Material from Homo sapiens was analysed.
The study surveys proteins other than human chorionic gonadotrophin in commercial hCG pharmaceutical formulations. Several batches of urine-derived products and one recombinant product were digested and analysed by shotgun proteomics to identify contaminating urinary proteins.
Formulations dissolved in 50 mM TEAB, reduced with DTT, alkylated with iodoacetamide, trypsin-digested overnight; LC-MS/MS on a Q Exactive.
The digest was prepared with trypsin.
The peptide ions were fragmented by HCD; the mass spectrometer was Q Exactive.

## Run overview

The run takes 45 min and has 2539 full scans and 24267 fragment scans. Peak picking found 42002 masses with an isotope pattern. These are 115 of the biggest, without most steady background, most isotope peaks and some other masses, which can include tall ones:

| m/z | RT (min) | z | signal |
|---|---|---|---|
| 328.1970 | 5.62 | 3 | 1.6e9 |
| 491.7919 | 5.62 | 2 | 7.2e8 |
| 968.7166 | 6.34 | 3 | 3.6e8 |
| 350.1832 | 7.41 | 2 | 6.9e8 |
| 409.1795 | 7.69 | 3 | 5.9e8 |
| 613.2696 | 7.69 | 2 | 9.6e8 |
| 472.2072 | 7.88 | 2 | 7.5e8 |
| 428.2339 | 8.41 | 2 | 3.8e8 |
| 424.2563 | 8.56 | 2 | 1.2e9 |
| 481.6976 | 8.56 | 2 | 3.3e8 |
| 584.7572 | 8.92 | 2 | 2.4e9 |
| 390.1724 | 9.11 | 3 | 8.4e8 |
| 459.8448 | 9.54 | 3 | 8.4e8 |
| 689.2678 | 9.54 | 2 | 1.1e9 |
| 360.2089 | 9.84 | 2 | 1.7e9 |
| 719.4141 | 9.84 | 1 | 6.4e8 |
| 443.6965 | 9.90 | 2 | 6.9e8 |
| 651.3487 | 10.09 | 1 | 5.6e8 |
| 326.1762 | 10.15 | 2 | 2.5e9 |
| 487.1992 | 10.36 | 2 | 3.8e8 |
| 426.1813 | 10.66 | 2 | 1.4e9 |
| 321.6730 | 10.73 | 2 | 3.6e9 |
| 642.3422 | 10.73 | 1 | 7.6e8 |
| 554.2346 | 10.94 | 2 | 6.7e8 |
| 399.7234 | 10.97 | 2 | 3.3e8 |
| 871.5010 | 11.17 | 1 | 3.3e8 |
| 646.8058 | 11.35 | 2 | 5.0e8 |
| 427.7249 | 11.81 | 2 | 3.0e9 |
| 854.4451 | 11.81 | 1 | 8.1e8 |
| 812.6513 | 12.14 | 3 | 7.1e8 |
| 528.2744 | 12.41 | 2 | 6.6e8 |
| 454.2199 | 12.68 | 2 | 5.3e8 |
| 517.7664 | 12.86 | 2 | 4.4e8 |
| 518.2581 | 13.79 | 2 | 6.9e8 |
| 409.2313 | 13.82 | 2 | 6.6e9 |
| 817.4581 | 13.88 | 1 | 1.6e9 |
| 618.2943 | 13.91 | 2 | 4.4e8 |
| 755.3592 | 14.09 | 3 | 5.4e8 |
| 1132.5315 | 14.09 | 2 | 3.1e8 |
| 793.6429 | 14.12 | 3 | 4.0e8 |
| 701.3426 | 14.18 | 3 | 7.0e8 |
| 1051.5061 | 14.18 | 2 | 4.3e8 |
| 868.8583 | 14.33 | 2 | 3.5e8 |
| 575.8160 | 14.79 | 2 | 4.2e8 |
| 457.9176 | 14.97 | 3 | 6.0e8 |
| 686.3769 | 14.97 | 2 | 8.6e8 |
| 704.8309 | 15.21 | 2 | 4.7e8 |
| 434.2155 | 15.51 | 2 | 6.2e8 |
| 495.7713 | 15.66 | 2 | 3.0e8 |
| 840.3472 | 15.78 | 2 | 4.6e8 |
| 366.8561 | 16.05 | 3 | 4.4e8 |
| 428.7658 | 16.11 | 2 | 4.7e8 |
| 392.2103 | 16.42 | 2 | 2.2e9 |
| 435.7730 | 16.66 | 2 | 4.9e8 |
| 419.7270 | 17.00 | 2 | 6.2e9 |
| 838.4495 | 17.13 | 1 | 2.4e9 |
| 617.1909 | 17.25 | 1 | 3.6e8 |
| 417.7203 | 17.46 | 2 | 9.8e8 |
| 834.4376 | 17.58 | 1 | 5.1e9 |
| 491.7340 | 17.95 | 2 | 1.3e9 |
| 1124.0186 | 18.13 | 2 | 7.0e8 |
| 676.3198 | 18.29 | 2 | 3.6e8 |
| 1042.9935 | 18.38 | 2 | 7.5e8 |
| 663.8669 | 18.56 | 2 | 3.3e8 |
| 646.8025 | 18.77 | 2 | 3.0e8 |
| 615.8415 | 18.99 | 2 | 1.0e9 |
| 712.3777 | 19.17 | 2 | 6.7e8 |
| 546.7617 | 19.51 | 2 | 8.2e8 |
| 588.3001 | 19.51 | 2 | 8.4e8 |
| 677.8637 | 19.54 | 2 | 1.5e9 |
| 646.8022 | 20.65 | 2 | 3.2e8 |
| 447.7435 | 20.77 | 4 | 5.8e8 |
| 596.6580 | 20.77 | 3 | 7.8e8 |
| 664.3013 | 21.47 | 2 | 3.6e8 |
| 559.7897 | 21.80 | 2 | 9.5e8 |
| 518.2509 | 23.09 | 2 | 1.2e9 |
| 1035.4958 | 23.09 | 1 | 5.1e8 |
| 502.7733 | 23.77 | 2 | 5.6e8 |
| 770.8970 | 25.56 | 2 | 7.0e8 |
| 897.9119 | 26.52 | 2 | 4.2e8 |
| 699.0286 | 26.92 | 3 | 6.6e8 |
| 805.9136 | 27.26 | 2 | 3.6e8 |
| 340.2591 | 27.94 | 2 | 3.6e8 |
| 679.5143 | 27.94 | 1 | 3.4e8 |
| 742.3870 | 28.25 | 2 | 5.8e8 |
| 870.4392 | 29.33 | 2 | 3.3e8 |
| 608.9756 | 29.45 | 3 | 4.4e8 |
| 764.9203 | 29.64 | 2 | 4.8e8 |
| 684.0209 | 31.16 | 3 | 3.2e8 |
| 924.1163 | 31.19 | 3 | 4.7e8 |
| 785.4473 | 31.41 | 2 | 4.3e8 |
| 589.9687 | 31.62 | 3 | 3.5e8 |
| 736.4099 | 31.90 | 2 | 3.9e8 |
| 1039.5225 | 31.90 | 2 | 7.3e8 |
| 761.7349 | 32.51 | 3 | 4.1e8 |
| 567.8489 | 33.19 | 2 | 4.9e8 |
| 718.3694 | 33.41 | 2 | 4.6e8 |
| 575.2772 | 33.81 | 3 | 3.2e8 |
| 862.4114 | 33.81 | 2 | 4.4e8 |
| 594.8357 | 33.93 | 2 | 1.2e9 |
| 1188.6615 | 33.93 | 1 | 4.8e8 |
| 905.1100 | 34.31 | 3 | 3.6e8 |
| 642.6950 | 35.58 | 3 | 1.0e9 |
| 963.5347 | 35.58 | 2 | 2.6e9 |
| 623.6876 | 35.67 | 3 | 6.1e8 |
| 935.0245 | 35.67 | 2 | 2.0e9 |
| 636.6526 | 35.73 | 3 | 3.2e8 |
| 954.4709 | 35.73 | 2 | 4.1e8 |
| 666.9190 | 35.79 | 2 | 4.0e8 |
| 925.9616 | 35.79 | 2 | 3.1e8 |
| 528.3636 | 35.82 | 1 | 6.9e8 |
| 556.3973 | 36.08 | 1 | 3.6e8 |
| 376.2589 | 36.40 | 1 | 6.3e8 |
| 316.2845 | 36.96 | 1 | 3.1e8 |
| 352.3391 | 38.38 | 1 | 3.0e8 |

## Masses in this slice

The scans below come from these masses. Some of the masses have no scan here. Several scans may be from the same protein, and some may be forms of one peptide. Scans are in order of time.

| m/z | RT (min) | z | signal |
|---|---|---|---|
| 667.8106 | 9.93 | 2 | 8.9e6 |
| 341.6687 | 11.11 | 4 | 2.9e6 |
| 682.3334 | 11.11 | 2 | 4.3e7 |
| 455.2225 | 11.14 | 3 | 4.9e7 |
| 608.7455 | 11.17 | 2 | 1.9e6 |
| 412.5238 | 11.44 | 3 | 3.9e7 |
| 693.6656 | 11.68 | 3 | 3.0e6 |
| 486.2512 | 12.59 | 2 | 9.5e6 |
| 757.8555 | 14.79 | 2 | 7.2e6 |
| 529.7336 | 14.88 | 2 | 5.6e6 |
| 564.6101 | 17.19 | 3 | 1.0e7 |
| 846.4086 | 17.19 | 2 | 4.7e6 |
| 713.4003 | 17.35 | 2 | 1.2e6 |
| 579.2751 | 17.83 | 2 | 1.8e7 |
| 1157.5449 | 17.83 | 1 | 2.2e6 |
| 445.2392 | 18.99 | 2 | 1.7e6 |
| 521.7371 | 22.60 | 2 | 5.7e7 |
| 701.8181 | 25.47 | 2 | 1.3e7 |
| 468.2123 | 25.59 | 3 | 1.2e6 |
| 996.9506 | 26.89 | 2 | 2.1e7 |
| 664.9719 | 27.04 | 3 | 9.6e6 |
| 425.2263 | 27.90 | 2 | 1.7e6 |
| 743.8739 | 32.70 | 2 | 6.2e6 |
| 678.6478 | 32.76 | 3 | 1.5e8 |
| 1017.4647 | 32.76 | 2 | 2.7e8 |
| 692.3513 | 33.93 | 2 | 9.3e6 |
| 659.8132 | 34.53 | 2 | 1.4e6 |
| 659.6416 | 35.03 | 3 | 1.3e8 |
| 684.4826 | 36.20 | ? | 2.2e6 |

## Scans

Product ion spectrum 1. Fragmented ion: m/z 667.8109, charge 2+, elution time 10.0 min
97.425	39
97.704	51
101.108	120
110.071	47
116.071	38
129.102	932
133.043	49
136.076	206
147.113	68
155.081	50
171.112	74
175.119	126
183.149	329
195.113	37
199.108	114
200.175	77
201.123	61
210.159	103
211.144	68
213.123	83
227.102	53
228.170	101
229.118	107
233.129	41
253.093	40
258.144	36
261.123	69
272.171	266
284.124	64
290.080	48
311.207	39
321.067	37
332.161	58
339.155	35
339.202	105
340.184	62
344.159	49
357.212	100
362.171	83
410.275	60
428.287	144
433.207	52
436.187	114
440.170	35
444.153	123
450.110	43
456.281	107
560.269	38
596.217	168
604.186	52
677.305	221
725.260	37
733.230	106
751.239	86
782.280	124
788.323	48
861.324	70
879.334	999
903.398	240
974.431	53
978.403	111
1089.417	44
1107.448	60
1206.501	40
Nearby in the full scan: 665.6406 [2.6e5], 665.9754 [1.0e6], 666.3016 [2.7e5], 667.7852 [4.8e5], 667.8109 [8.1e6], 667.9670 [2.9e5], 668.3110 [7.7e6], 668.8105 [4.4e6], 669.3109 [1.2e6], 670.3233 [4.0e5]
Putative peptide: KVEVPGEC[Carbamidomethyl]C[Carbamidomethyl]EK - 0.99
Assigned peaks: y(1) at 147.113; y(3) at 436.187; y(4) at 596.217; y(5) at 725.260; y(6) at 782.280; y(7) at 879.334; y(7)^2+ at 440.170; y(8) at 978.403; y(9) at 1107.448; y(10) at 1206.501; b(2) at 228.170; b(3) at 357.212; b(4) at 456.281; y(1)-H2O at 129.102; y(2)-H2O at 258.144; y(7)-H2O at 861.324; b(2)-H2O at 210.159; b(2)-NH3 at 211.144; b(3)-H2O at 339.202; b(3)-NH3 at 340.184; a(1) at 101.108; a(2) at 200.175; a(4) at 428.287; PGE internal at 284.124; PGEC[Carbamidomethyl] internal at 444.153; EC[Carbamidomethyl]C[Carbamidomethyl] internal at 450.110; PGEC[Carbamidomethyl]C[Carbamidomethyl] internal at 604.186; PGEC[Carbamidomethyl]C[Carbamidomethyl]E internal at 733.230; immonium C(cam) at 133.043

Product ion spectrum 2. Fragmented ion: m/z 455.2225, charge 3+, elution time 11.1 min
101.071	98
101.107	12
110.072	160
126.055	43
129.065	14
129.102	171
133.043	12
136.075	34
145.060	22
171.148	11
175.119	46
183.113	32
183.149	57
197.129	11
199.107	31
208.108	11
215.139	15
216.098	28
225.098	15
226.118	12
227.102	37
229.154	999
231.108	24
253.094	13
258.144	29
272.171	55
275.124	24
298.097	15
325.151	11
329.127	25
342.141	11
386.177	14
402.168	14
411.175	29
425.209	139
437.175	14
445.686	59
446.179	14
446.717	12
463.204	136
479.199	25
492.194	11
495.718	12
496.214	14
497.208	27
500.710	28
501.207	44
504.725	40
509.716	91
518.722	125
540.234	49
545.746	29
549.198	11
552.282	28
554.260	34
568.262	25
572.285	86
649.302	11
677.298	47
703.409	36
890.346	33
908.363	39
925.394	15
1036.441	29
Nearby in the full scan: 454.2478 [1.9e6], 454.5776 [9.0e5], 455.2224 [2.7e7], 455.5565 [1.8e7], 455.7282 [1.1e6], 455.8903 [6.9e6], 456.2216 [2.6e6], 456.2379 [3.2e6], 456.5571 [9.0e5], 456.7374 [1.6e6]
Putative peptide: KNC[Carbamidomethyl]HHSGSQVPL - 0.99
Assigned peaks: y(2) at 229.154; b(4) at 540.234; b(5) at 677.298; b(7)^2+ at 411.175; b(8) at 908.363; b(9) at 1036.441; b(9)^2+ at 518.722; b(10)^2+ at 568.262; b(2)-NH3 at 226.118; b(7)-H2O^2+ at 402.168; b(8)-H2O^2+ at 445.686; b(8)-NH3^2+ at 446.179; b(9)-H2O^2+ at 509.716; a(1) at 101.107; a(5) at 649.302; SG internal at 145.060; VP internal at 197.129; SQ internal at 216.098; HS internal at 225.098; HH internal at 275.124; C[Carbamidomethyl]H internal at 298.097; NC[Carbamidomethyl]HH internal at 549.198; immonium Q at 101.071; immonium H at 110.072; immonium C(cam) at 133.043

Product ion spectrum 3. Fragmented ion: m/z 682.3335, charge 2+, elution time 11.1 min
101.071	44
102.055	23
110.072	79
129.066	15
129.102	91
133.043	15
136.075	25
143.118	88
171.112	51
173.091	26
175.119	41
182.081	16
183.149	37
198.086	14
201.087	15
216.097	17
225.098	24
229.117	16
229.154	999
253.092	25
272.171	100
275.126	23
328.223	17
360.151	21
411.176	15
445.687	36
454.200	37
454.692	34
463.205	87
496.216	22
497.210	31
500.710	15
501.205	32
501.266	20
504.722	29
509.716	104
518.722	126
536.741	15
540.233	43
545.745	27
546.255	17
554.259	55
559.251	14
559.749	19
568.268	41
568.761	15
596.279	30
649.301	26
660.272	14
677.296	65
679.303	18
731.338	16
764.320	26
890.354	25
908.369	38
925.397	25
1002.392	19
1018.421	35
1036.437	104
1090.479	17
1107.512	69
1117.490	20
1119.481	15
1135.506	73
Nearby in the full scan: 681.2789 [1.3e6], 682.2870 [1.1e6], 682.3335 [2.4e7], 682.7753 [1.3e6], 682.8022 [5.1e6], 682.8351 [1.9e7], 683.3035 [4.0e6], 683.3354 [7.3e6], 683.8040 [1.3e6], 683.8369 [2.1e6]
Same neutral mass as scan 2, in a different charge state and at about the same time. The peaks in common include scan 2's b(4), b(5), b(7)^2+, b(8), b(9), b(9)^2+ and y(2).
Putative peptide: KNC[Carbamidomethyl]HHSGSQVPL - 0.99
Assigned peaks: y(2) at 229.154; y(3) at 328.223; b(4) at 540.233; b(5) at 677.296; b(6) at 764.320; b(7)^2+ at 411.176; b(8) at 908.369; b(8)^2+ at 454.692; b(9) at 1036.437; b(9)^2+ at 518.722; b(10) at 1135.506; b(5)-NH3 at 660.272; b(8)-H2O^2+ at 445.687; b(9)-H2O at 1018.421; b(9)-H2O^2+ at 509.716; b(10)-H2O at 1117.490; b(10)-H2O^2+ at 559.251; a(5) at 649.301; a(10) at 1107.512; SQ-H2O internal at 198.086; SQ internal at 216.097; HS internal at 225.098; HH internal at 275.126; SGSQ internal at 360.151; immonium Q at 101.071; immonium H at 110.072; immonium C(cam) at 133.043; b(10)-H2O^2+ isotope at 559.749

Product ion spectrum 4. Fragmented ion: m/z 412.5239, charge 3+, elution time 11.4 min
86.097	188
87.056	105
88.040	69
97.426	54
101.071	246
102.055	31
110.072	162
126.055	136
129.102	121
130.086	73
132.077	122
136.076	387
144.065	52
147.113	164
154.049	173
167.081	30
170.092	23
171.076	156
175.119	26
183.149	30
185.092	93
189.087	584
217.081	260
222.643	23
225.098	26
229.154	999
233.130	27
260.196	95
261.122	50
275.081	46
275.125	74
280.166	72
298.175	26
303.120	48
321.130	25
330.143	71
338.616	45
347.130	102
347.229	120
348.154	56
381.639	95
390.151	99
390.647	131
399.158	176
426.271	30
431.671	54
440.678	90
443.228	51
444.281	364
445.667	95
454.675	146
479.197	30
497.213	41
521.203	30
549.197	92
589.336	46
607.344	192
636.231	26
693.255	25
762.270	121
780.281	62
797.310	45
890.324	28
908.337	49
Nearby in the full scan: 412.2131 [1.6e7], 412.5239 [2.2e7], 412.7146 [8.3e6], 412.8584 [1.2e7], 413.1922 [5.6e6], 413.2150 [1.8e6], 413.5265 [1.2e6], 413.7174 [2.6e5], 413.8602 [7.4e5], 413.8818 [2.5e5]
Compared with scan 2, this peptide measures about 128.10 Da lighter. Shared peaks include scan 2's y(2). Moved by the same mass, divided by the ion's charge: that scan's b(5) to 549.197 (b(4) here), b(7)^2+ to 347.130 (b(6)^2+ here), b(8) to 780.281 (b(7) here), b(9) to 908.337 (b(8) here), b(9)^2+ to 454.675 (b(8)^2+ here).
Putative peptide: NC[Carbamidomethyl]HHSGSQVPL - 0.99
Assigned peaks: y(2) at 229.154; b(2) at 275.081; b(4) at 549.197; b(5) at 636.231; b(6) at 693.255; b(6)^2+ at 347.130; b(7) at 780.281; b(7)^2+ at 390.647; b(8) at 908.337; b(8)^2+ at 454.675; b(6)-NH3^2+ at 338.616; b(7)-H2O at 762.270; b(7)-H2O^2+ at 381.639; b(8)-H2O at 890.324; b(8)-H2O^2+ at 445.667; a(1) at 87.056; a(4) at 521.203; immonium L/I at 86.097; immonium Q at 101.071; immonium H at 110.072

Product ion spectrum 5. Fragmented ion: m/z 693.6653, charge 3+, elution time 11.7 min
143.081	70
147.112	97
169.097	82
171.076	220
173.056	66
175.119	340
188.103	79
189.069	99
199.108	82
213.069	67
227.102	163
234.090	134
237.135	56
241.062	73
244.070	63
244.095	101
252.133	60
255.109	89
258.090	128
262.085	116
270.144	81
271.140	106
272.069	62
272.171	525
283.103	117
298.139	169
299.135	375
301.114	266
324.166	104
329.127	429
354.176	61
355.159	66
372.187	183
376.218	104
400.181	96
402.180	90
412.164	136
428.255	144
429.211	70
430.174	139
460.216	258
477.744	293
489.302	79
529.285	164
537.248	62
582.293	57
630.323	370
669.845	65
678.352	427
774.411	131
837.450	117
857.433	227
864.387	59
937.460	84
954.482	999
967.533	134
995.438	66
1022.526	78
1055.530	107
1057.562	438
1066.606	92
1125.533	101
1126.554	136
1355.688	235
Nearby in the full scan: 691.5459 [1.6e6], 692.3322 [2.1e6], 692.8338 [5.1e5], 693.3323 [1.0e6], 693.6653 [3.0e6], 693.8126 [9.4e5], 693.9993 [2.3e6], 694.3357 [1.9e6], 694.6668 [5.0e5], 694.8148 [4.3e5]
Putative peptide: PQC[Carbamidomethyl]PGRC[Carbamidomethyl]PATPPTC[Carbamidomethyl]APGVR - 0.80
Assigned peaks: y(1) at 175.119; y(4) at 428.255; y(8) at 857.433; y(8)^2+ at 429.211; y(9) at 954.482; y(9)^2+ at 477.744; y(10) at 1055.530; y(11) at 1126.554; y(9)-NH3 at 937.460; PAT-H2O internal at 252.133; PAT internal at 270.144; C[Carbamidomethyl]PA internal at 329.127; C[Carbamidomethyl]PAT internal at 430.174

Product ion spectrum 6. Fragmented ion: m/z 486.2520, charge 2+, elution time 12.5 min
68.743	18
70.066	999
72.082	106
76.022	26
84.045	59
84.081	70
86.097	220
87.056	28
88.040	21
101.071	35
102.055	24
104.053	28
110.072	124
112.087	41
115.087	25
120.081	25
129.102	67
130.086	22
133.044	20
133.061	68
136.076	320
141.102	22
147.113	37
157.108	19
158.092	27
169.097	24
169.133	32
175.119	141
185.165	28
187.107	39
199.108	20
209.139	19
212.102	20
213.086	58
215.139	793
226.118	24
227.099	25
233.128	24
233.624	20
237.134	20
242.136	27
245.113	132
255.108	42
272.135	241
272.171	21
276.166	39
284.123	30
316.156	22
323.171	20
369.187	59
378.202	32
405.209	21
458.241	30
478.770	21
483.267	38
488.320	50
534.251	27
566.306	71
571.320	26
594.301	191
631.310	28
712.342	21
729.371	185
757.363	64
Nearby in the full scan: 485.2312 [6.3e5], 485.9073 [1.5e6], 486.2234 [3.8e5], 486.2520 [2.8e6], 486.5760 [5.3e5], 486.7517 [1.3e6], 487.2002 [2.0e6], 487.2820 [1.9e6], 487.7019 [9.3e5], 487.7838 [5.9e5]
Putative peptide: RDPPQYPV - 0.90
Assigned peaks: y(2) at 215.139; y(3) at 378.202; b(2) at 272.135; b(3) at 369.187; b(4)^2+ at 233.624; b(5) at 594.301; b(6) at 757.363; b(2)-NH3 at 255.108; a(5) at 566.306; a(6) at 729.371; DP internal at 213.086; PQ internal at 226.118; PPQ internal at 323.171; immonium P at 70.066; immonium V at 72.082; immonium Q-NH3 at 84.045; immonium D at 88.040; immonium Q at 101.071; immonium R-NH3 at 112.087; immonium Y at 136.076

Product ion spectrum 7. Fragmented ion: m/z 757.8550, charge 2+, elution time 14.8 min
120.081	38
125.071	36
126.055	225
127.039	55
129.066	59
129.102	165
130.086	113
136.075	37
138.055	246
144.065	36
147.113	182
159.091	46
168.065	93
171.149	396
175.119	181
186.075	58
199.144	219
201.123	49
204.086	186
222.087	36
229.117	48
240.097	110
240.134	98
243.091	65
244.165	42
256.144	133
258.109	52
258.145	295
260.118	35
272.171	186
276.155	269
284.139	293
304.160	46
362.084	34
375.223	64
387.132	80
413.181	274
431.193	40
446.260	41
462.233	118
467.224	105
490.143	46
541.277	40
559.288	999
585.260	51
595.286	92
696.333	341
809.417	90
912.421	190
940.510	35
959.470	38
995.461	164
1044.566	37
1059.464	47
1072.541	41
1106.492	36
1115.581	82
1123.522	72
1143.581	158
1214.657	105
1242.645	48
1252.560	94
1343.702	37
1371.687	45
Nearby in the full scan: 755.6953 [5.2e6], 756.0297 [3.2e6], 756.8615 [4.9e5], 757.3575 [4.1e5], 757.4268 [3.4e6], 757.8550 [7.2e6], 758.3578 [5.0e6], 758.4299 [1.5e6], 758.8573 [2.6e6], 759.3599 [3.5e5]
Putative peptide: VVEQM[Oxidation]CITQYER - 0.99
Assigned peaks: y(1) at 175.119; y(2) at 304.160; y(3) at 467.224; y(4) at 595.286; y(5) at 696.333; y(6) at 809.417; y(7) at 912.421; y(8) at 1059.464; b(2) at 199.144; y(8)-CH4SO at 995.461; y(9)-CH4SO at 1123.522; y(10)-CH4SO at 1252.560; b(5)-H2O at 585.260; a(2) at 171.149; immonium Y at 136.075

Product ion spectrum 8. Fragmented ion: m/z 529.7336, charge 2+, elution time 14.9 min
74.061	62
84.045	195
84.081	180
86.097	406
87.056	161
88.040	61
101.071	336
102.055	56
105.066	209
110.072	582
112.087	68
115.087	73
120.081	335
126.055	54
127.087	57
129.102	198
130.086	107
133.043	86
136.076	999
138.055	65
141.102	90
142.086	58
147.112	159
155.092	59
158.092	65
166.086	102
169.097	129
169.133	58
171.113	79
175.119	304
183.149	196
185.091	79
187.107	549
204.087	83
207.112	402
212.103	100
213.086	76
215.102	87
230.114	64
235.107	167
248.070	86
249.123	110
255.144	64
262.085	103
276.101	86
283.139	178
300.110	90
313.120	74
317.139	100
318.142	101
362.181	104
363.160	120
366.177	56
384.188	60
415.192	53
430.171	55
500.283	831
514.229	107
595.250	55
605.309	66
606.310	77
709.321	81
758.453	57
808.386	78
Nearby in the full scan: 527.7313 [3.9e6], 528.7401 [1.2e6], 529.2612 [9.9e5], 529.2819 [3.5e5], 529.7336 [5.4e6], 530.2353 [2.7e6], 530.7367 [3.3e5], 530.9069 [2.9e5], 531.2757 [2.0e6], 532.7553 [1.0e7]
Putative peptide: YAQTPANM[Oxidation]F - 0.55
Assigned peaks: y(1) at 166.086; y(2) at 313.120; y(5) at 595.250; b(2) at 235.107; b(3) at 363.160; y(2)-CH4SO at 249.123; a(2) at 207.112; PAN internal at 283.139; TPAN internal at 384.188; PANM[Oxidation] internal at 430.171; immonium T at 74.061; immonium Q-NH3 at 84.045; immonium N at 87.056; immonium Q at 101.071; immonium F at 120.081; immonium Y at 136.076

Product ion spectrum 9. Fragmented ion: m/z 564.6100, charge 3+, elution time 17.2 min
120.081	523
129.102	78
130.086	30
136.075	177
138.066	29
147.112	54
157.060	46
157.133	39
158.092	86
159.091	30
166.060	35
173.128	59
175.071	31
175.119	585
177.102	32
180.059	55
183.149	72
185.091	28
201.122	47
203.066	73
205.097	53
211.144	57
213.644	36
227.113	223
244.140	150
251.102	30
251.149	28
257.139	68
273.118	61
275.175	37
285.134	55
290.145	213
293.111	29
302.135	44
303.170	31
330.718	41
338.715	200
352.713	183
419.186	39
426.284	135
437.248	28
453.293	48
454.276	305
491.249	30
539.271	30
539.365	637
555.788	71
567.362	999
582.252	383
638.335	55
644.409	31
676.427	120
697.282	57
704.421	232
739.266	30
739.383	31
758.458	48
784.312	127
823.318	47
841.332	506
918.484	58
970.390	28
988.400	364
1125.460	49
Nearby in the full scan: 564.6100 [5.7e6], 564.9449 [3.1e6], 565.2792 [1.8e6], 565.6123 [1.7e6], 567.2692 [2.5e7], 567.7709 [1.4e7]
Putative peptide: SRPIIHFGSDYEDR - 0.99
Assigned peaks: y(1) at 175.119; y(2) at 290.145; y(3) at 419.186; y(4) at 582.252; y(5) at 697.282; y(6) at 784.312; y(7) at 841.332; y(8) at 988.400; y(9) at 1125.460; b(2) at 244.140; b(4) at 454.276; b(5) at 567.362; b(6) at 704.421; b(6)^2+ at 352.713; b(10)^2+ at 555.788; y(1)-NH3 at 158.092; y(2)-NH3 at 273.118; y(7)-H2O at 823.318; y(8)-H2O at 970.390; b(2)-NH3 at 227.113; b(4)-NH3 at 437.248; b(5)-H2O^2+ at 275.175; a(4) at 426.284; a(5) at 539.365; a(6) at 676.427; SD-CO internal at 175.071; FG-CO internal at 177.102; PI-CO internal at 183.149; SD internal at 203.066; FG internal at 205.097; PI internal at 211.144; IH internal at 251.149; HF-CO internal at 257.139; HF internal at 285.134; YE internal at 293.111; immonium F at 120.081; immonium Y at 136.075

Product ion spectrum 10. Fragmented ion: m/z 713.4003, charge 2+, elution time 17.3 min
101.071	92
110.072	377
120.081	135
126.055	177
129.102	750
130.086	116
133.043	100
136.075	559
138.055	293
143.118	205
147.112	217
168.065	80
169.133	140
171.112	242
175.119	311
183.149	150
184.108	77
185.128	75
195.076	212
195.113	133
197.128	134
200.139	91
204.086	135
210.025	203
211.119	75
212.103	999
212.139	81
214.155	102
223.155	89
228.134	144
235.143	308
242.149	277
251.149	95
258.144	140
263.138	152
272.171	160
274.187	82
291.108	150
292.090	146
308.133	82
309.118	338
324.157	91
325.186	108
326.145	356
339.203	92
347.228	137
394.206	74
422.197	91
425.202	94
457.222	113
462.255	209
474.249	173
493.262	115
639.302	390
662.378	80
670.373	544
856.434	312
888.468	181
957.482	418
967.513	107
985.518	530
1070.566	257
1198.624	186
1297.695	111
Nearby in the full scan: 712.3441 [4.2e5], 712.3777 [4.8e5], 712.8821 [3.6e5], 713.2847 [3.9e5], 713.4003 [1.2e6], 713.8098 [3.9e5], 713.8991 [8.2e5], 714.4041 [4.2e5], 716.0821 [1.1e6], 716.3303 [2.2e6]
Putative peptide: KVQLTGEPVPMAR - 0.99
Assigned peaks: y(1) at 175.119; y(4) at 474.249; y(6) at 670.373; y(8) at 856.434; y(9) at 957.482; y(10) at 1070.566; y(11) at 1198.624; y(12) at 1297.695; y(4)-NH3 at 457.222; b(3)-NH3 at 339.203; immonium Q at 101.071

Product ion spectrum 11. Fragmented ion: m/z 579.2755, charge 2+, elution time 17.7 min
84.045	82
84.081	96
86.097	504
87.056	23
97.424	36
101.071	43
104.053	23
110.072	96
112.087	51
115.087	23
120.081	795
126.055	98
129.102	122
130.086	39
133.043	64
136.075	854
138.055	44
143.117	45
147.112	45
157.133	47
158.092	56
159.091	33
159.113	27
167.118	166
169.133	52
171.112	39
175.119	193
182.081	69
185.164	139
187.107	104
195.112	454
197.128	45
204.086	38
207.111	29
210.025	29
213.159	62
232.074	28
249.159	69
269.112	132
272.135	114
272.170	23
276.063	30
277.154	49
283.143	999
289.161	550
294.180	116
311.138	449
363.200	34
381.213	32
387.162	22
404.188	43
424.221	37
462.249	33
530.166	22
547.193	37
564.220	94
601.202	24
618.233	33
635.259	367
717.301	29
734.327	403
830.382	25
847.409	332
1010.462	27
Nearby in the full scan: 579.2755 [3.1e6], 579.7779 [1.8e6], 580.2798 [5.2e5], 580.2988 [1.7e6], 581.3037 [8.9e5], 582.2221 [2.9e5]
Putative peptide: FYIVAC[Carbamidomethyl]DNR - 0.99
Assigned peaks: y(1) at 175.119; y(2) at 289.161; y(3) at 404.188; y(4) at 564.220; y(5) at 635.259; y(6) at 734.327; y(7) at 847.409; y(8) at 1010.462; b(2) at 311.138; b(3) at 424.221; y(1)-NH3 at 158.092; y(2)-NH3 at 272.135; y(3)-NH3 at 387.162; y(4)-NH3 at 547.193; y(5)-NH3 at 618.233; y(6)-NH3 at 717.301; y(7)-NH3 at 830.382; a(2) at 283.143; VA-CO internal at 143.117; VA internal at 171.112; IV-CO internal at 185.164; IV internal at 213.159; AC[Carbamidomethyl] internal at 232.074; YI-CO internal at 249.159; C[Carbamidomethyl]D internal at 276.063; YI internal at 277.154; immonium L/I at 86.097; immonium N at 87.056; immonium R-NH3 at 112.087; immonium F at 120.081; immonium C(cam) at 133.043; immonium Y at 136.075

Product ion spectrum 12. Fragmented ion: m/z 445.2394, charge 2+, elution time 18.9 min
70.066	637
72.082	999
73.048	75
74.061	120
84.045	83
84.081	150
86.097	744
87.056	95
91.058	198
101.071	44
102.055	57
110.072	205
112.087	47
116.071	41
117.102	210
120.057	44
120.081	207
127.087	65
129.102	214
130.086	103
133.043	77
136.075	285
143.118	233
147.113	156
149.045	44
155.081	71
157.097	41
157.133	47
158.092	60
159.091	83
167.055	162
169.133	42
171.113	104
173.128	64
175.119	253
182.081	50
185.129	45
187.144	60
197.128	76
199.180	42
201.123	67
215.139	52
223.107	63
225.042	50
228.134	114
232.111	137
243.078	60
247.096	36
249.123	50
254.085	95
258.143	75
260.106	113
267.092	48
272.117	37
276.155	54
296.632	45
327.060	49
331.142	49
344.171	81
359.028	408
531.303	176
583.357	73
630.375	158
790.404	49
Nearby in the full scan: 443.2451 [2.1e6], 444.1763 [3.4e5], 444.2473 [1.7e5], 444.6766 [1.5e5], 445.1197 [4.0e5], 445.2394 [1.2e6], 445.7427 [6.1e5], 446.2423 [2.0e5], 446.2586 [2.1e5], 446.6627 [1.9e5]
Putative peptide: VC[Carbamidomethyl]VAVWR - 0.70
Assigned peaks: y(1) at 175.119; y(4) at 531.303; y(5) at 630.375; y(6) at 790.404; b(2) at 260.106; y(1)-NH3 at 158.092; y(2)-NH3 at 344.171; a(2) at 232.111; C[Carbamidomethyl]VA internal at 331.142; immonium V at 72.082; immonium R-NH3 at 112.087; immonium C(cam) at 133.043; immonium W at 159.091

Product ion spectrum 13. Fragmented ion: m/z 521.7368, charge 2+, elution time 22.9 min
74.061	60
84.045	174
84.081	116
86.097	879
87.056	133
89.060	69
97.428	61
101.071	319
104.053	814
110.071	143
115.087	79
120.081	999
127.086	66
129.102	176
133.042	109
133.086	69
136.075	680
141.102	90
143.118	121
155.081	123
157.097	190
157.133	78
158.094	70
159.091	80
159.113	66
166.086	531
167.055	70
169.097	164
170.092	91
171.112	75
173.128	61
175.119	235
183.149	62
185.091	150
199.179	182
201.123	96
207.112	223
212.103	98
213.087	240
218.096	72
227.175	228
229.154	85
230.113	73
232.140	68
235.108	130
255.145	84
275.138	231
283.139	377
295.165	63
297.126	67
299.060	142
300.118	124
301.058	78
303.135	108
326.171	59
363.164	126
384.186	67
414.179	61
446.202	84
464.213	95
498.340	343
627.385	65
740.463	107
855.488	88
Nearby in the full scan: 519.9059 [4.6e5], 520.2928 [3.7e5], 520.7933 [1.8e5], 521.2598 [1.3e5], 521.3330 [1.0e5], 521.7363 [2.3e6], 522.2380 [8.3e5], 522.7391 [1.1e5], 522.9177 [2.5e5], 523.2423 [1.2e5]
Putative peptide: YAQTPANMF - 0.70
Assigned peaks: y(1) at 166.086; y(2) at 297.126; b(2) at 235.108; b(3) at 363.164; b(4) at 464.213; b(4)-H2O at 446.202; a(2) at 207.112; PAN internal at 283.139; TPAN internal at 384.186; PANM internal at 414.179; immonium T at 74.061; immonium Q-NH3 at 84.045; immonium N at 87.056; immonium Q at 101.071; immonium M at 104.053; immonium F at 120.081; immonium Y at 136.075

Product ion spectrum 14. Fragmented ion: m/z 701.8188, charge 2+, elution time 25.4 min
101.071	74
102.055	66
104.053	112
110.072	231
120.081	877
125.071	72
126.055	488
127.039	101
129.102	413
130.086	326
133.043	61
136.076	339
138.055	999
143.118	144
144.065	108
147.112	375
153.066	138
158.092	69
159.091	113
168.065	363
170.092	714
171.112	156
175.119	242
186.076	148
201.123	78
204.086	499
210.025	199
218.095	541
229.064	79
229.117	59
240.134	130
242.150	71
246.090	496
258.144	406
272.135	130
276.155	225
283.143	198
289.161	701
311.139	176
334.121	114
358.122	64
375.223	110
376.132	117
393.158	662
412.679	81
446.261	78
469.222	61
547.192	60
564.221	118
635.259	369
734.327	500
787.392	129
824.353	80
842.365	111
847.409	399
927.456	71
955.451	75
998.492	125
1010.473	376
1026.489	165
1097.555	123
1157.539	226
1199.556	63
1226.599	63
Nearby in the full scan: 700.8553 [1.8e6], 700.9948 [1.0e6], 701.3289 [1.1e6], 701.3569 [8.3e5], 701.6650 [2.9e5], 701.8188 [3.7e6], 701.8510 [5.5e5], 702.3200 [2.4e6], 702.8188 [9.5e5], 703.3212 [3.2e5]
Compared with scan 11, this peptide measures about 245.09 Da heavier. Shared peaks include that scan's y(1), y(2), y(4), y(5), y(6), y(7) and y(8).
Putative peptide: NMFYIVAC[Carbamidomethyl]DNR - 0.99
Assigned peaks: y(1) at 175.119; y(2) at 289.161; y(4) at 564.221; y(5) at 635.259; y(6) at 734.327; y(7) at 847.409; y(8) at 1010.473; y(9) at 1157.539; b(2) at 246.090; b(3) at 393.158; y(1)-NH3 at 158.092; y(2)-NH3 at 272.135; y(4)-NH3 at 547.192; b(2)-NH3 at 229.064; b(3)-NH3 at 376.132; a(2) at 218.095; VA-CO internal at 143.118; VA internal at 171.112; FY-CO internal at 283.143; FY internal at 311.139; immonium M at 104.053; immonium F at 120.081; immonium C(cam) at 133.043; immonium Y at 136.076

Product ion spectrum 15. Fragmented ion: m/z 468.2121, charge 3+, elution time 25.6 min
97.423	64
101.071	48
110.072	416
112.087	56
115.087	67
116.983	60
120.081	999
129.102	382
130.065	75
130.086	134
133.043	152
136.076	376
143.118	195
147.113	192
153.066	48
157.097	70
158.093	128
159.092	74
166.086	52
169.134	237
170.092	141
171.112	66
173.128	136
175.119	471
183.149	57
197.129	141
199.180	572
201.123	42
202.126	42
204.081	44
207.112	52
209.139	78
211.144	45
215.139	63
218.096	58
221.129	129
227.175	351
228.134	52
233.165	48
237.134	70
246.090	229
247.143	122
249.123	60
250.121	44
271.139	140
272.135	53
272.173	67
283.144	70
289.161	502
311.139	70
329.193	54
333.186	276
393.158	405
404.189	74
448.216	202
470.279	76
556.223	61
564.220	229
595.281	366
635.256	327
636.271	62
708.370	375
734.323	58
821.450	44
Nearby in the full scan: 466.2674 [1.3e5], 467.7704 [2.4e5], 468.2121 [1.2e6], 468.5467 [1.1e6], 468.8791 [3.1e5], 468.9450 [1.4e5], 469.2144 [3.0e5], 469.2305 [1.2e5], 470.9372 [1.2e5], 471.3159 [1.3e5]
Same neutral mass as scan 14, in a different charge state and at about the same time. The peaks in common include that scan's b(2), b(3), y(1), y(2), y(4), y(5) and y(6).
Putative peptide: NMFYIVAC[Carbamidomethyl]DNR - 0.99
Assigned peaks: y(1) at 175.119; y(2) at 289.161; y(3) at 404.189; y(4) at 564.220; y(5) at 635.256; y(6) at 734.323; b(2) at 246.090; b(3) at 393.158; b(4) at 556.223; y(1)-NH3 at 158.093; y(2)-NH3 at 272.135; a(2) at 218.096; immonium R-NH3 at 112.087; immonium F at 120.081; immonium C(cam) at 133.043; immonium Y at 136.076

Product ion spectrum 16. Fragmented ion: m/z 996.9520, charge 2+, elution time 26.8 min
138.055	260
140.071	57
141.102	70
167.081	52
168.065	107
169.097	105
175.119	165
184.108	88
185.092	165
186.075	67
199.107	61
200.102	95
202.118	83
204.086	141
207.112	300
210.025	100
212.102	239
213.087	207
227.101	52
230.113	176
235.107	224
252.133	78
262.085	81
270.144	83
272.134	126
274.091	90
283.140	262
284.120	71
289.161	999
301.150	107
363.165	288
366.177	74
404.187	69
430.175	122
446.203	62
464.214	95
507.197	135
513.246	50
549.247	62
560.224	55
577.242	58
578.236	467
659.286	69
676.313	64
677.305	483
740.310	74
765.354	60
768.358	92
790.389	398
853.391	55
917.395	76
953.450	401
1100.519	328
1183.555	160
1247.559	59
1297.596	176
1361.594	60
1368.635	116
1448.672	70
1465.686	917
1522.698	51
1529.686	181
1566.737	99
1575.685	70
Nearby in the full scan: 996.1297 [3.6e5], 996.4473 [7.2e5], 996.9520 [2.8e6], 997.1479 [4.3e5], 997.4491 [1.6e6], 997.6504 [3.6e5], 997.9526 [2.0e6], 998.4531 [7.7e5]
Relative to scan 15, this peptide measures about 590.27 Da heavier. The peaks in common include that scan's y(1), y(2) and y(3).
Putative peptide: YAQTPANM[Oxidation]FYIVACDNR - 0.99
Assigned peaks: y(1) at 175.119; y(2) at 289.161; y(3) at 404.187; y(4) at 507.197; y(5) at 578.236; y(6) at 677.305; y(7) at 790.389; y(8) at 953.450; y(9) at 1100.519; y(10) at 1247.559; y(11) at 1361.594; y(13) at 1529.686; y(13)^2+ at 765.354; b(2) at 235.107; b(3) at 363.165; b(4) at 464.214; y(2)-NH3 at 272.134; y(5)-H2O at 560.224; y(6)-H2O at 659.286; y(10)-CH4SO at 1183.555; y(11)-CH4SO at 1297.596; y(12)-CH4SO at 1368.635; y(13)-CH4SO at 1465.686; y(14)-CH4SO at 1566.737; b(4)-H2O at 446.203; a(2) at 207.112; PA-CO internal at 141.102; PA internal at 169.097; TP internal at 199.107; AQ internal at 200.102; QT-CO internal at 202.118; QT-H2O internal at 212.102; QT internal at 230.113; TPA-H2O internal at 252.133; NM[Oxidation] internal at 262.085; TPA internal at 270.144; PAN internal at 283.140; AQT internal at 301.150; PANM[Oxidation] internal at 430.175; PANM[Oxidation]F internal at 577.242; PANM[Oxidation]FY internal at 740.310

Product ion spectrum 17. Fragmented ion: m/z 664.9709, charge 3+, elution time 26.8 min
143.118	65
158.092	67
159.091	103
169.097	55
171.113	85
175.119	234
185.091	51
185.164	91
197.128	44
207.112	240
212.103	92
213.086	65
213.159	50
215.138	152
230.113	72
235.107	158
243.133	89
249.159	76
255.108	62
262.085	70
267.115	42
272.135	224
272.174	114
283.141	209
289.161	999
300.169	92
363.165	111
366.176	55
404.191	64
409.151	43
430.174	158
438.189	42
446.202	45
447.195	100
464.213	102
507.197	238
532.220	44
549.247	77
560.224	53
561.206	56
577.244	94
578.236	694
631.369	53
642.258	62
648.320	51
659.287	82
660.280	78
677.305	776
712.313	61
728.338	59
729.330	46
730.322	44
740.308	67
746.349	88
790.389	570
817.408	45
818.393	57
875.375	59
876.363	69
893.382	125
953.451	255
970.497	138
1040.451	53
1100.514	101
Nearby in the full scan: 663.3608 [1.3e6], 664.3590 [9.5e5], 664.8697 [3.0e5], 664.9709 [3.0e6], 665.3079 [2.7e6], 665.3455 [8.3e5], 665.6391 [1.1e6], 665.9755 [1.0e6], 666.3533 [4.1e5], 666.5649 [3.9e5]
Same neutral mass as scan 16, at another charge and at about the same time. Shared peaks include that scan's y(2), y(3), y(4), y(5), y(6), y(7), y(8) and y(9).
Putative peptide: YAQTPANM[Oxidation]FYIVACDNR - 0.95
Assigned peaks: y(1) at 175.119; y(2) at 289.161; y(3) at 404.191; y(4) at 507.197; y(5) at 578.236; y(6) at 677.305; y(7) at 790.389; y(8) at 953.451; y(9) at 1100.514; b(2) at 235.107; b(3) at 363.165; b(4) at 464.213; b(7) at 746.349; b(8) at 893.382; b(9) at 1040.451; y(1)-NH3 at 158.092; y(2)-NH3 at 272.135; y(5)-H2O at 560.224; y(5)-NH3 at 561.206; y(6)-NH3 at 660.280; b(4)-H2O at 446.202; b(7)-H2O at 728.338; b(7)-NH3 at 729.330; b(8)-H2O at 875.375; b(8)-NH3 at 876.363; a(2) at 207.112; prec-NH3^3+ at 659.287; VA-CO internal at 143.118; PA internal at 169.097; VA internal at 171.113; IV-CO internal at 185.164; QT-H2O internal at 212.103; IV internal at 213.159; QT internal at 230.113; NM[Oxidation] internal at 262.085; PAN internal at 283.141; NM[Oxidation]F internal at 409.151; PANM[Oxidation] internal at 430.174; PANM[Oxidation]F internal at 577.244; PANM[Oxidation]FY internal at 740.308

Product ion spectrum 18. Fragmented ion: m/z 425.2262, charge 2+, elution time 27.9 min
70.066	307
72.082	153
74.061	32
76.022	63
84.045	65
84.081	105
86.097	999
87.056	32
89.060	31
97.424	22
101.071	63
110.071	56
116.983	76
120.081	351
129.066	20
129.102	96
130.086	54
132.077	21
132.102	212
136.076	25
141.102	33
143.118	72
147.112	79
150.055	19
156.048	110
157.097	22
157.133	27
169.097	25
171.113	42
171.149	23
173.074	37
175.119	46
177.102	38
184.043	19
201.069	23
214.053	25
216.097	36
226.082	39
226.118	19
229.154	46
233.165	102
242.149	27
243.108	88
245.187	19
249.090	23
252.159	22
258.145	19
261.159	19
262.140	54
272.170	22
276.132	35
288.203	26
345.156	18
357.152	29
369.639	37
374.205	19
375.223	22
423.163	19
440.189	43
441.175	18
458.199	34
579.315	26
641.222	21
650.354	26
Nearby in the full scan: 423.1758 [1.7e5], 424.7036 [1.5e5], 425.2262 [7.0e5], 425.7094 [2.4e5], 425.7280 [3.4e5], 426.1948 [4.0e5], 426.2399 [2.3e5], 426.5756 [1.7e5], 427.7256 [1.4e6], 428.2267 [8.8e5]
Putative peptide: NQNTFLL - 0.65
Assigned peaks: y(1) at 132.102; y(2) at 245.187; b(2) at 243.108; b(3) at 357.152; b(4) at 458.199; b(2)-NH3 at 226.082; b(4)-H2O at 440.189; b(4)-NH3 at 441.175; a(1) at 87.056; NT internal at 216.097; FL-CO internal at 233.165; FL internal at 261.159; immonium T at 74.061; immonium Q-NH3 at 84.045; immonium L/I at 86.097; immonium Q at 101.071; immonium F at 120.081

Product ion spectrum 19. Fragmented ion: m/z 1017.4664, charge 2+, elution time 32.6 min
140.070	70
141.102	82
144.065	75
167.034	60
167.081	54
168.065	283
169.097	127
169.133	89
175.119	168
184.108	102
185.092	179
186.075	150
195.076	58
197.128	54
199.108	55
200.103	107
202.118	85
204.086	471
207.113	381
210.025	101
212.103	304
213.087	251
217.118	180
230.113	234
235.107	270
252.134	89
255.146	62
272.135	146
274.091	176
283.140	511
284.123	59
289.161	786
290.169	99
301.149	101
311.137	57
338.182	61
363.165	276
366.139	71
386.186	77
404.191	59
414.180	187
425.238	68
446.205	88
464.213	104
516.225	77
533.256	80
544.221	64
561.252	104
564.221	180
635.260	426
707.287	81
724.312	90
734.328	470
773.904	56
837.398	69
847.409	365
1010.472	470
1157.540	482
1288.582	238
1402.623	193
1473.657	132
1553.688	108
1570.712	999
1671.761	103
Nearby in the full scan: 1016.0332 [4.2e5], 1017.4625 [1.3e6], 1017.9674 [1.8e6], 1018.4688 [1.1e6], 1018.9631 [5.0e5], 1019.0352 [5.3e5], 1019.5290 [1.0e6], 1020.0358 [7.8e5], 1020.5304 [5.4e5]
Relative to scan 17, this peptide measures about 41.03 Da heavier. Recurring here: that scan's b(2), b(3), b(4), y(1), y(2) and y(3).
Putative peptide: YAQTPANMFYIVAC[Carbamidomethyl]DNR - 0.99
Assigned peaks: y(1) at 175.119; y(2) at 289.161; y(3) at 404.191; y(4) at 564.221; y(5) at 635.260; y(6) at 734.328; y(7) at 847.409; y(8) at 1010.472; y(9) at 1157.540; y(10) at 1288.582; y(11) at 1402.623; y(12) at 1473.657; y(13) at 1570.712; y(14) at 1671.761; b(2) at 235.107; b(3) at 363.165; b(4) at 464.213; y(2)-NH3 at 272.135; y(13)-NH3 at 1553.688; b(4)-H2O at 446.205; a(2) at 207.113; PA-CO internal at 141.102; PA internal at 169.097; TP internal at 199.108; AQ internal at 200.103; QT-CO internal at 202.118; QT-H2O internal at 212.103; QT internal at 230.113; PAN internal at 283.140; AQT internal at 301.149; FY internal at 311.137; PANM internal at 414.180; PANMF internal at 561.252; PANMFY internal at 724.312

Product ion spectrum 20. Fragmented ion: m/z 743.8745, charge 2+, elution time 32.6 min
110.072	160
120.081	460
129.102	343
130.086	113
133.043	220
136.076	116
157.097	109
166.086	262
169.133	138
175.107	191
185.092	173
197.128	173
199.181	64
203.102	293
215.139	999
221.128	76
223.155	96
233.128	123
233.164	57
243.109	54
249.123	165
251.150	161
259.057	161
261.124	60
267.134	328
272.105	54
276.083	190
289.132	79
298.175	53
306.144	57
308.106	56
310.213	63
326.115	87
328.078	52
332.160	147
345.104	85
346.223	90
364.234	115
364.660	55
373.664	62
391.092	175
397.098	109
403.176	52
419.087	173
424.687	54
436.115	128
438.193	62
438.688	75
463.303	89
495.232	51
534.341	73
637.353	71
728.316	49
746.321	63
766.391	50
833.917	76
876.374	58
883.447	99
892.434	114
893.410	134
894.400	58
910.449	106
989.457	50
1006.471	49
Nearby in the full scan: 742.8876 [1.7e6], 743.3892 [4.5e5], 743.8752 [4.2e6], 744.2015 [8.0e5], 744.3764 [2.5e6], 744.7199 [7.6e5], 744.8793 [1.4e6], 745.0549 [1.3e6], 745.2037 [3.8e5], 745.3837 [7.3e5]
Putative peptide: C[Carbamidomethyl]KNQNTFLLTTF - 0.99
Assigned peaks: y(1) at 166.086; y(2) at 267.134; b(2) at 289.132; b(3) at 403.176; b(6) at 746.321; b(6)^2+ at 373.664; b(8) at 1006.471; y(2)-H2O at 249.123; b(2)-NH3 at 272.105; b(6)-H2O at 728.316; b(6)-H2O^2+ at 364.660; b(7)-NH3 at 876.374; b(7)-H2O^2+ at 438.193; b(7)-NH3^2+ at 438.688; b(8)-NH3 at 989.457; b(8)-NH3^2+ at 495.232; a(1) at 133.043; immonium F at 120.081

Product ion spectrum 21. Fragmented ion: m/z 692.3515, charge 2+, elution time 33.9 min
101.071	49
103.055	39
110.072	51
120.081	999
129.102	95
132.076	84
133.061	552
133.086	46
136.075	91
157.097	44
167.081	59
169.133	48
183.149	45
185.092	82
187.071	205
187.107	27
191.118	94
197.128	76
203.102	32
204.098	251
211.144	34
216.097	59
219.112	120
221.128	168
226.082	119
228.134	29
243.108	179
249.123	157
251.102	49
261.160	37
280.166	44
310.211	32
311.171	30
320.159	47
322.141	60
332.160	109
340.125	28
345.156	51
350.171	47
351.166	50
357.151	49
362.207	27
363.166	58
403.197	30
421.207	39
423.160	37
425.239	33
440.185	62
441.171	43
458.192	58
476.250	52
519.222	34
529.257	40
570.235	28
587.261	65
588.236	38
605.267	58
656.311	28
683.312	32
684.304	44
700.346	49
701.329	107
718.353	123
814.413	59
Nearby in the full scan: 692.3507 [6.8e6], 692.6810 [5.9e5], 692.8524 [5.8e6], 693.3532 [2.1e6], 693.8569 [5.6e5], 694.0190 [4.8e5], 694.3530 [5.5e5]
Putative peptide: NQNTFLLTTFAN - 0.99
Assigned peaks: y(1) at 133.061; y(2) at 204.098; y(3) at 351.166; b(2) at 243.108; b(3) at 357.151; b(5) at 605.267; b(6) at 718.353; y(2)-NH3 at 187.071; b(2)-NH3 at 226.082; b(3)-NH3 at 340.125; b(4)-H2O at 440.185; b(4)-NH3 at 441.171; b(5)-H2O at 587.261; b(5)-NH3 at 588.236; b(6)-H2O at 700.346; b(6)-NH3 at 701.329; b(7)-NH3 at 814.413; TT-H2O internal at 185.092; FA-CO internal at 191.118; TT internal at 203.102; NT internal at 216.097; FA internal at 219.112; TF-CO internal at 221.128; TF internal at 249.123; FL internal at 261.160; TFA internal at 320.159; TTF-H2O internal at 332.160; NTF-H2O internal at 345.156; TTF internal at 350.171; TFL internal at 362.207; NTF internal at 363.166; TTFA internal at 421.207; NTFL internal at 476.250; immonium Q at 101.071; immonium F at 120.081

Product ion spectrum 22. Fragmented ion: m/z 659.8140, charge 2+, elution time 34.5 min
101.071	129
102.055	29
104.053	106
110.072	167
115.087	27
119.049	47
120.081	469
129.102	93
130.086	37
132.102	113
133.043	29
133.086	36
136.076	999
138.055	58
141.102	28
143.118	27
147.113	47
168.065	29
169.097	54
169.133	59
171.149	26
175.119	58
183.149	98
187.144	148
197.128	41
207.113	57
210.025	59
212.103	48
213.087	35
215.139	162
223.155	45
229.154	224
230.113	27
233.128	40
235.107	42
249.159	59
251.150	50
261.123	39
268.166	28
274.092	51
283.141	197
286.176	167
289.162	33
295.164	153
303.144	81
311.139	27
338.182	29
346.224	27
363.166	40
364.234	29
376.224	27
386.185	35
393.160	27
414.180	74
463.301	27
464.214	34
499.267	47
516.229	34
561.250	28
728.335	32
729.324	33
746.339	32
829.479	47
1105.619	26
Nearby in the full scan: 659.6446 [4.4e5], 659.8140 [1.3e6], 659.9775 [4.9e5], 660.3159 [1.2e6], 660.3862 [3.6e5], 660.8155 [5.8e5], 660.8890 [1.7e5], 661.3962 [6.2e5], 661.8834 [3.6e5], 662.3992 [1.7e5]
Compared with scan 19, this peptide measures about 715.30 Da lighter. Recurring here: that scan's b(2), b(3) and b(4). Moved by the same mass: scan 19's y(7) to 132.102 (y(1) here), y(8) to 295.164 (y(2) here).
Putative peptide: YAQTPANMFYI - 0.80
Assigned peaks: y(1) at 132.102; y(2) at 295.164; b(2) at 235.107; b(3) at 363.166; b(4) at 464.214; b(7) at 746.339; b(7)-H2O at 728.335; b(7)-NH3 at 729.324; a(2) at 207.113; PA-CO internal at 141.102; PA internal at 169.097; QT-H2O internal at 212.103; QT internal at 230.113; PAN internal at 283.141; FY internal at 311.139; NMF internal at 393.160; PANM internal at 414.180; PANMF internal at 561.250; immonium Q at 101.071; immonium M at 104.053; immonium F at 120.081; immonium Y at 136.076

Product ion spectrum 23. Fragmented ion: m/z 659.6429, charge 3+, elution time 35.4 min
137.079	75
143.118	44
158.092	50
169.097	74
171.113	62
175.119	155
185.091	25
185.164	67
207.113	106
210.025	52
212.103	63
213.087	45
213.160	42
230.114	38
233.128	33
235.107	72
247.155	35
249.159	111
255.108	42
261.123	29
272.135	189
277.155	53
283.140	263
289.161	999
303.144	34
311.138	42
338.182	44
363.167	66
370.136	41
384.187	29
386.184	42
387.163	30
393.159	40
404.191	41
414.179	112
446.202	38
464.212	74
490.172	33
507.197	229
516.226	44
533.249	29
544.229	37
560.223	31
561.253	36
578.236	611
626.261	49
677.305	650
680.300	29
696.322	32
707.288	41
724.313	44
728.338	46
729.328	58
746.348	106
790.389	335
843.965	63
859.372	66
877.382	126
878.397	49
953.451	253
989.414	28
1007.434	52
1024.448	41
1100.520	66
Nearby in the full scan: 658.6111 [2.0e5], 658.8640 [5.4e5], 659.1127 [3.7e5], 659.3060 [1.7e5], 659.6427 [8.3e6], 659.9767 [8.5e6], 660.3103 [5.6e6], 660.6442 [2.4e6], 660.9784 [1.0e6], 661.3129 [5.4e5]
Compared with scan 19, the neutral mass is about 57.01 Da lighter. Recurring here: that scan's b(2), b(3), b(4), y(1), y(2) and y(3). Moved by the same mass: that scan's y(4) to 507.197, y(5) to 578.236, y(6) to 677.305, y(7) to 790.389, y(8) to 953.451.
Putative peptide: YAQTPANMFYIVACDNR - 0.99
Assigned peaks: y(1) at 175.119; y(2) at 289.161; y(3) at 404.191; y(4) at 507.197; y(5) at 578.236; y(6) at 677.305; y(7) at 790.389; y(8) at 953.451; y(9) at 1100.520; b(2) at 235.107; b(3) at 363.167; b(4) at 464.212; b(7) at 746.348; b(8) at 877.382; b(9) at 1024.448; y(1)-NH3 at 158.092; y(2)-NH3 at 272.135; y(3)-H2O at 386.184; y(3)-NH3 at 387.163; y(4)-NH3 at 490.172; y(5)-H2O at 560.223; b(4)-H2O at 446.202; b(7)-H2O at 728.338; b(7)-NH3 at 729.328; b(8)-H2O at 859.372; b(9)-NH3 at 1007.434; a(2) at 207.113; VA-CO internal at 143.118; PA internal at 169.097; VA internal at 171.113; IV-CO internal at 185.164; QT-H2O internal at 212.103; IV internal at 213.160; QT internal at 230.114; YI-CO internal at 249.159; YI internal at 277.155; PAN internal at 283.140; FY internal at 311.138; TPAN internal at 384.187; NMF internal at 393.159; PANM internal at 414.179; PANMF internal at 561.253; PANMFY internal at 724.313

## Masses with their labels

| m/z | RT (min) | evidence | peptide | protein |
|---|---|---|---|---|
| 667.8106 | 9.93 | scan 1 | KVEVPGEC[Carbamidomethyl]C[Carbamidomethyl]EK | CCN3 |
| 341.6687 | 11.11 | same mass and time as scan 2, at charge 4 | KNC[Carbamidomethyl]HHSGSQVPL | RNASE2 |
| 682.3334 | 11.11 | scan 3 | KNC[Carbamidomethyl]HHSGSQVPL | RNASE2 |
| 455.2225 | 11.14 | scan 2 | KNC[Carbamidomethyl]HHSGSQVPL | RNASE2 |
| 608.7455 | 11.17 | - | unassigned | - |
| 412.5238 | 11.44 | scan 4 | NC[Carbamidomethyl]HHSGSQVPL | RNASE2 |
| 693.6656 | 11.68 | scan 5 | PQC[Carbamidomethyl]PGRC[Carbamidomethyl]PATPPTC[Carbamidomethyl]APGVR (uncertain) | CCN3, if the peptide is right |
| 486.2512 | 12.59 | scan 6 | RDPPQYPV | RNASE2 |
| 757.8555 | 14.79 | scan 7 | VVEQM[Oxidation]CITQYER | PRNP |
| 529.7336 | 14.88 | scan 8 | YAQTPANM[Oxidation]F (uncertain) | RNASE2, if the peptide is right |
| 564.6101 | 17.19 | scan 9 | SRPIIHFGSDYEDR | PRNP |
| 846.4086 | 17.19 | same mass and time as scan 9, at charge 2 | SRPIIHFGSDYEDR | PRNP |
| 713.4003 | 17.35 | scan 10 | KVQLTGEPVPMAR | PVR |
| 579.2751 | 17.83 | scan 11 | FYIVAC[Carbamidomethyl]DNR | RNASE2 |
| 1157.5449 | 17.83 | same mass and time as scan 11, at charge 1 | FYIVAC[Carbamidomethyl]DNR | RNASE2 |
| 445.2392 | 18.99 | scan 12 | VC[Carbamidomethyl]VAVWR (uncertain) | TGFBR2, if the peptide is right |
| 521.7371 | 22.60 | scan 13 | YAQTPANMF (uncertain) | RNASE2, if the peptide is right |
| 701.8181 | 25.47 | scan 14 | NMFYIVAC[Carbamidomethyl]DNR | RNASE2 |
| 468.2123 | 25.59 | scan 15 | NMFYIVAC[Carbamidomethyl]DNR | RNASE2 |
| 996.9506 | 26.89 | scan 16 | YAQTPANM[Oxidation]FYIVACDNR | RNASE2 |
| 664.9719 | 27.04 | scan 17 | YAQTPANM[Oxidation]FYIVACDNR | RNASE2 |
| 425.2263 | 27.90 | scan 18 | NQNTFLL (uncertain) | RNASE2, if the peptide is right |
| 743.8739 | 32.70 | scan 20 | C[Carbamidomethyl]KNQNTFLLTTF | RNASE2 |
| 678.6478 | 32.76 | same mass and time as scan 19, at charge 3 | YAQTPANMFYIVAC[Carbamidomethyl]DNR | RNASE2 |
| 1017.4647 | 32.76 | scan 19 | YAQTPANMFYIVAC[Carbamidomethyl]DNR | RNASE2 |
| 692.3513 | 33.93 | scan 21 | NQNTFLLTTFAN | RNASE2 |
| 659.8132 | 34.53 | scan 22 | YAQTPANMFYI (uncertain) | RNASE2, if the peptide is right |
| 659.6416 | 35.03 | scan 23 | YAQTPANMFYIVACDNR | RNASE2 |
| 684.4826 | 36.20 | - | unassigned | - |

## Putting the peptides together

- Scans 2, 3, 4, 6, 11, 14, 15, 16, 17, 19, 20, 21 and 23: 8 peptides of Non-secretory ribonuclease (RNASE2, P10153). These scans cover residues 64-77, 96-107, 125-141 and 145-152 of its 161 residues. Scans 8, 13, 18 and 22 may belong here too.
- Scans 7 and 9: 2 peptides of Major prion protein (PRNP, P04156). These scans cover residues 135-148 and 209-220 of its 253 residues.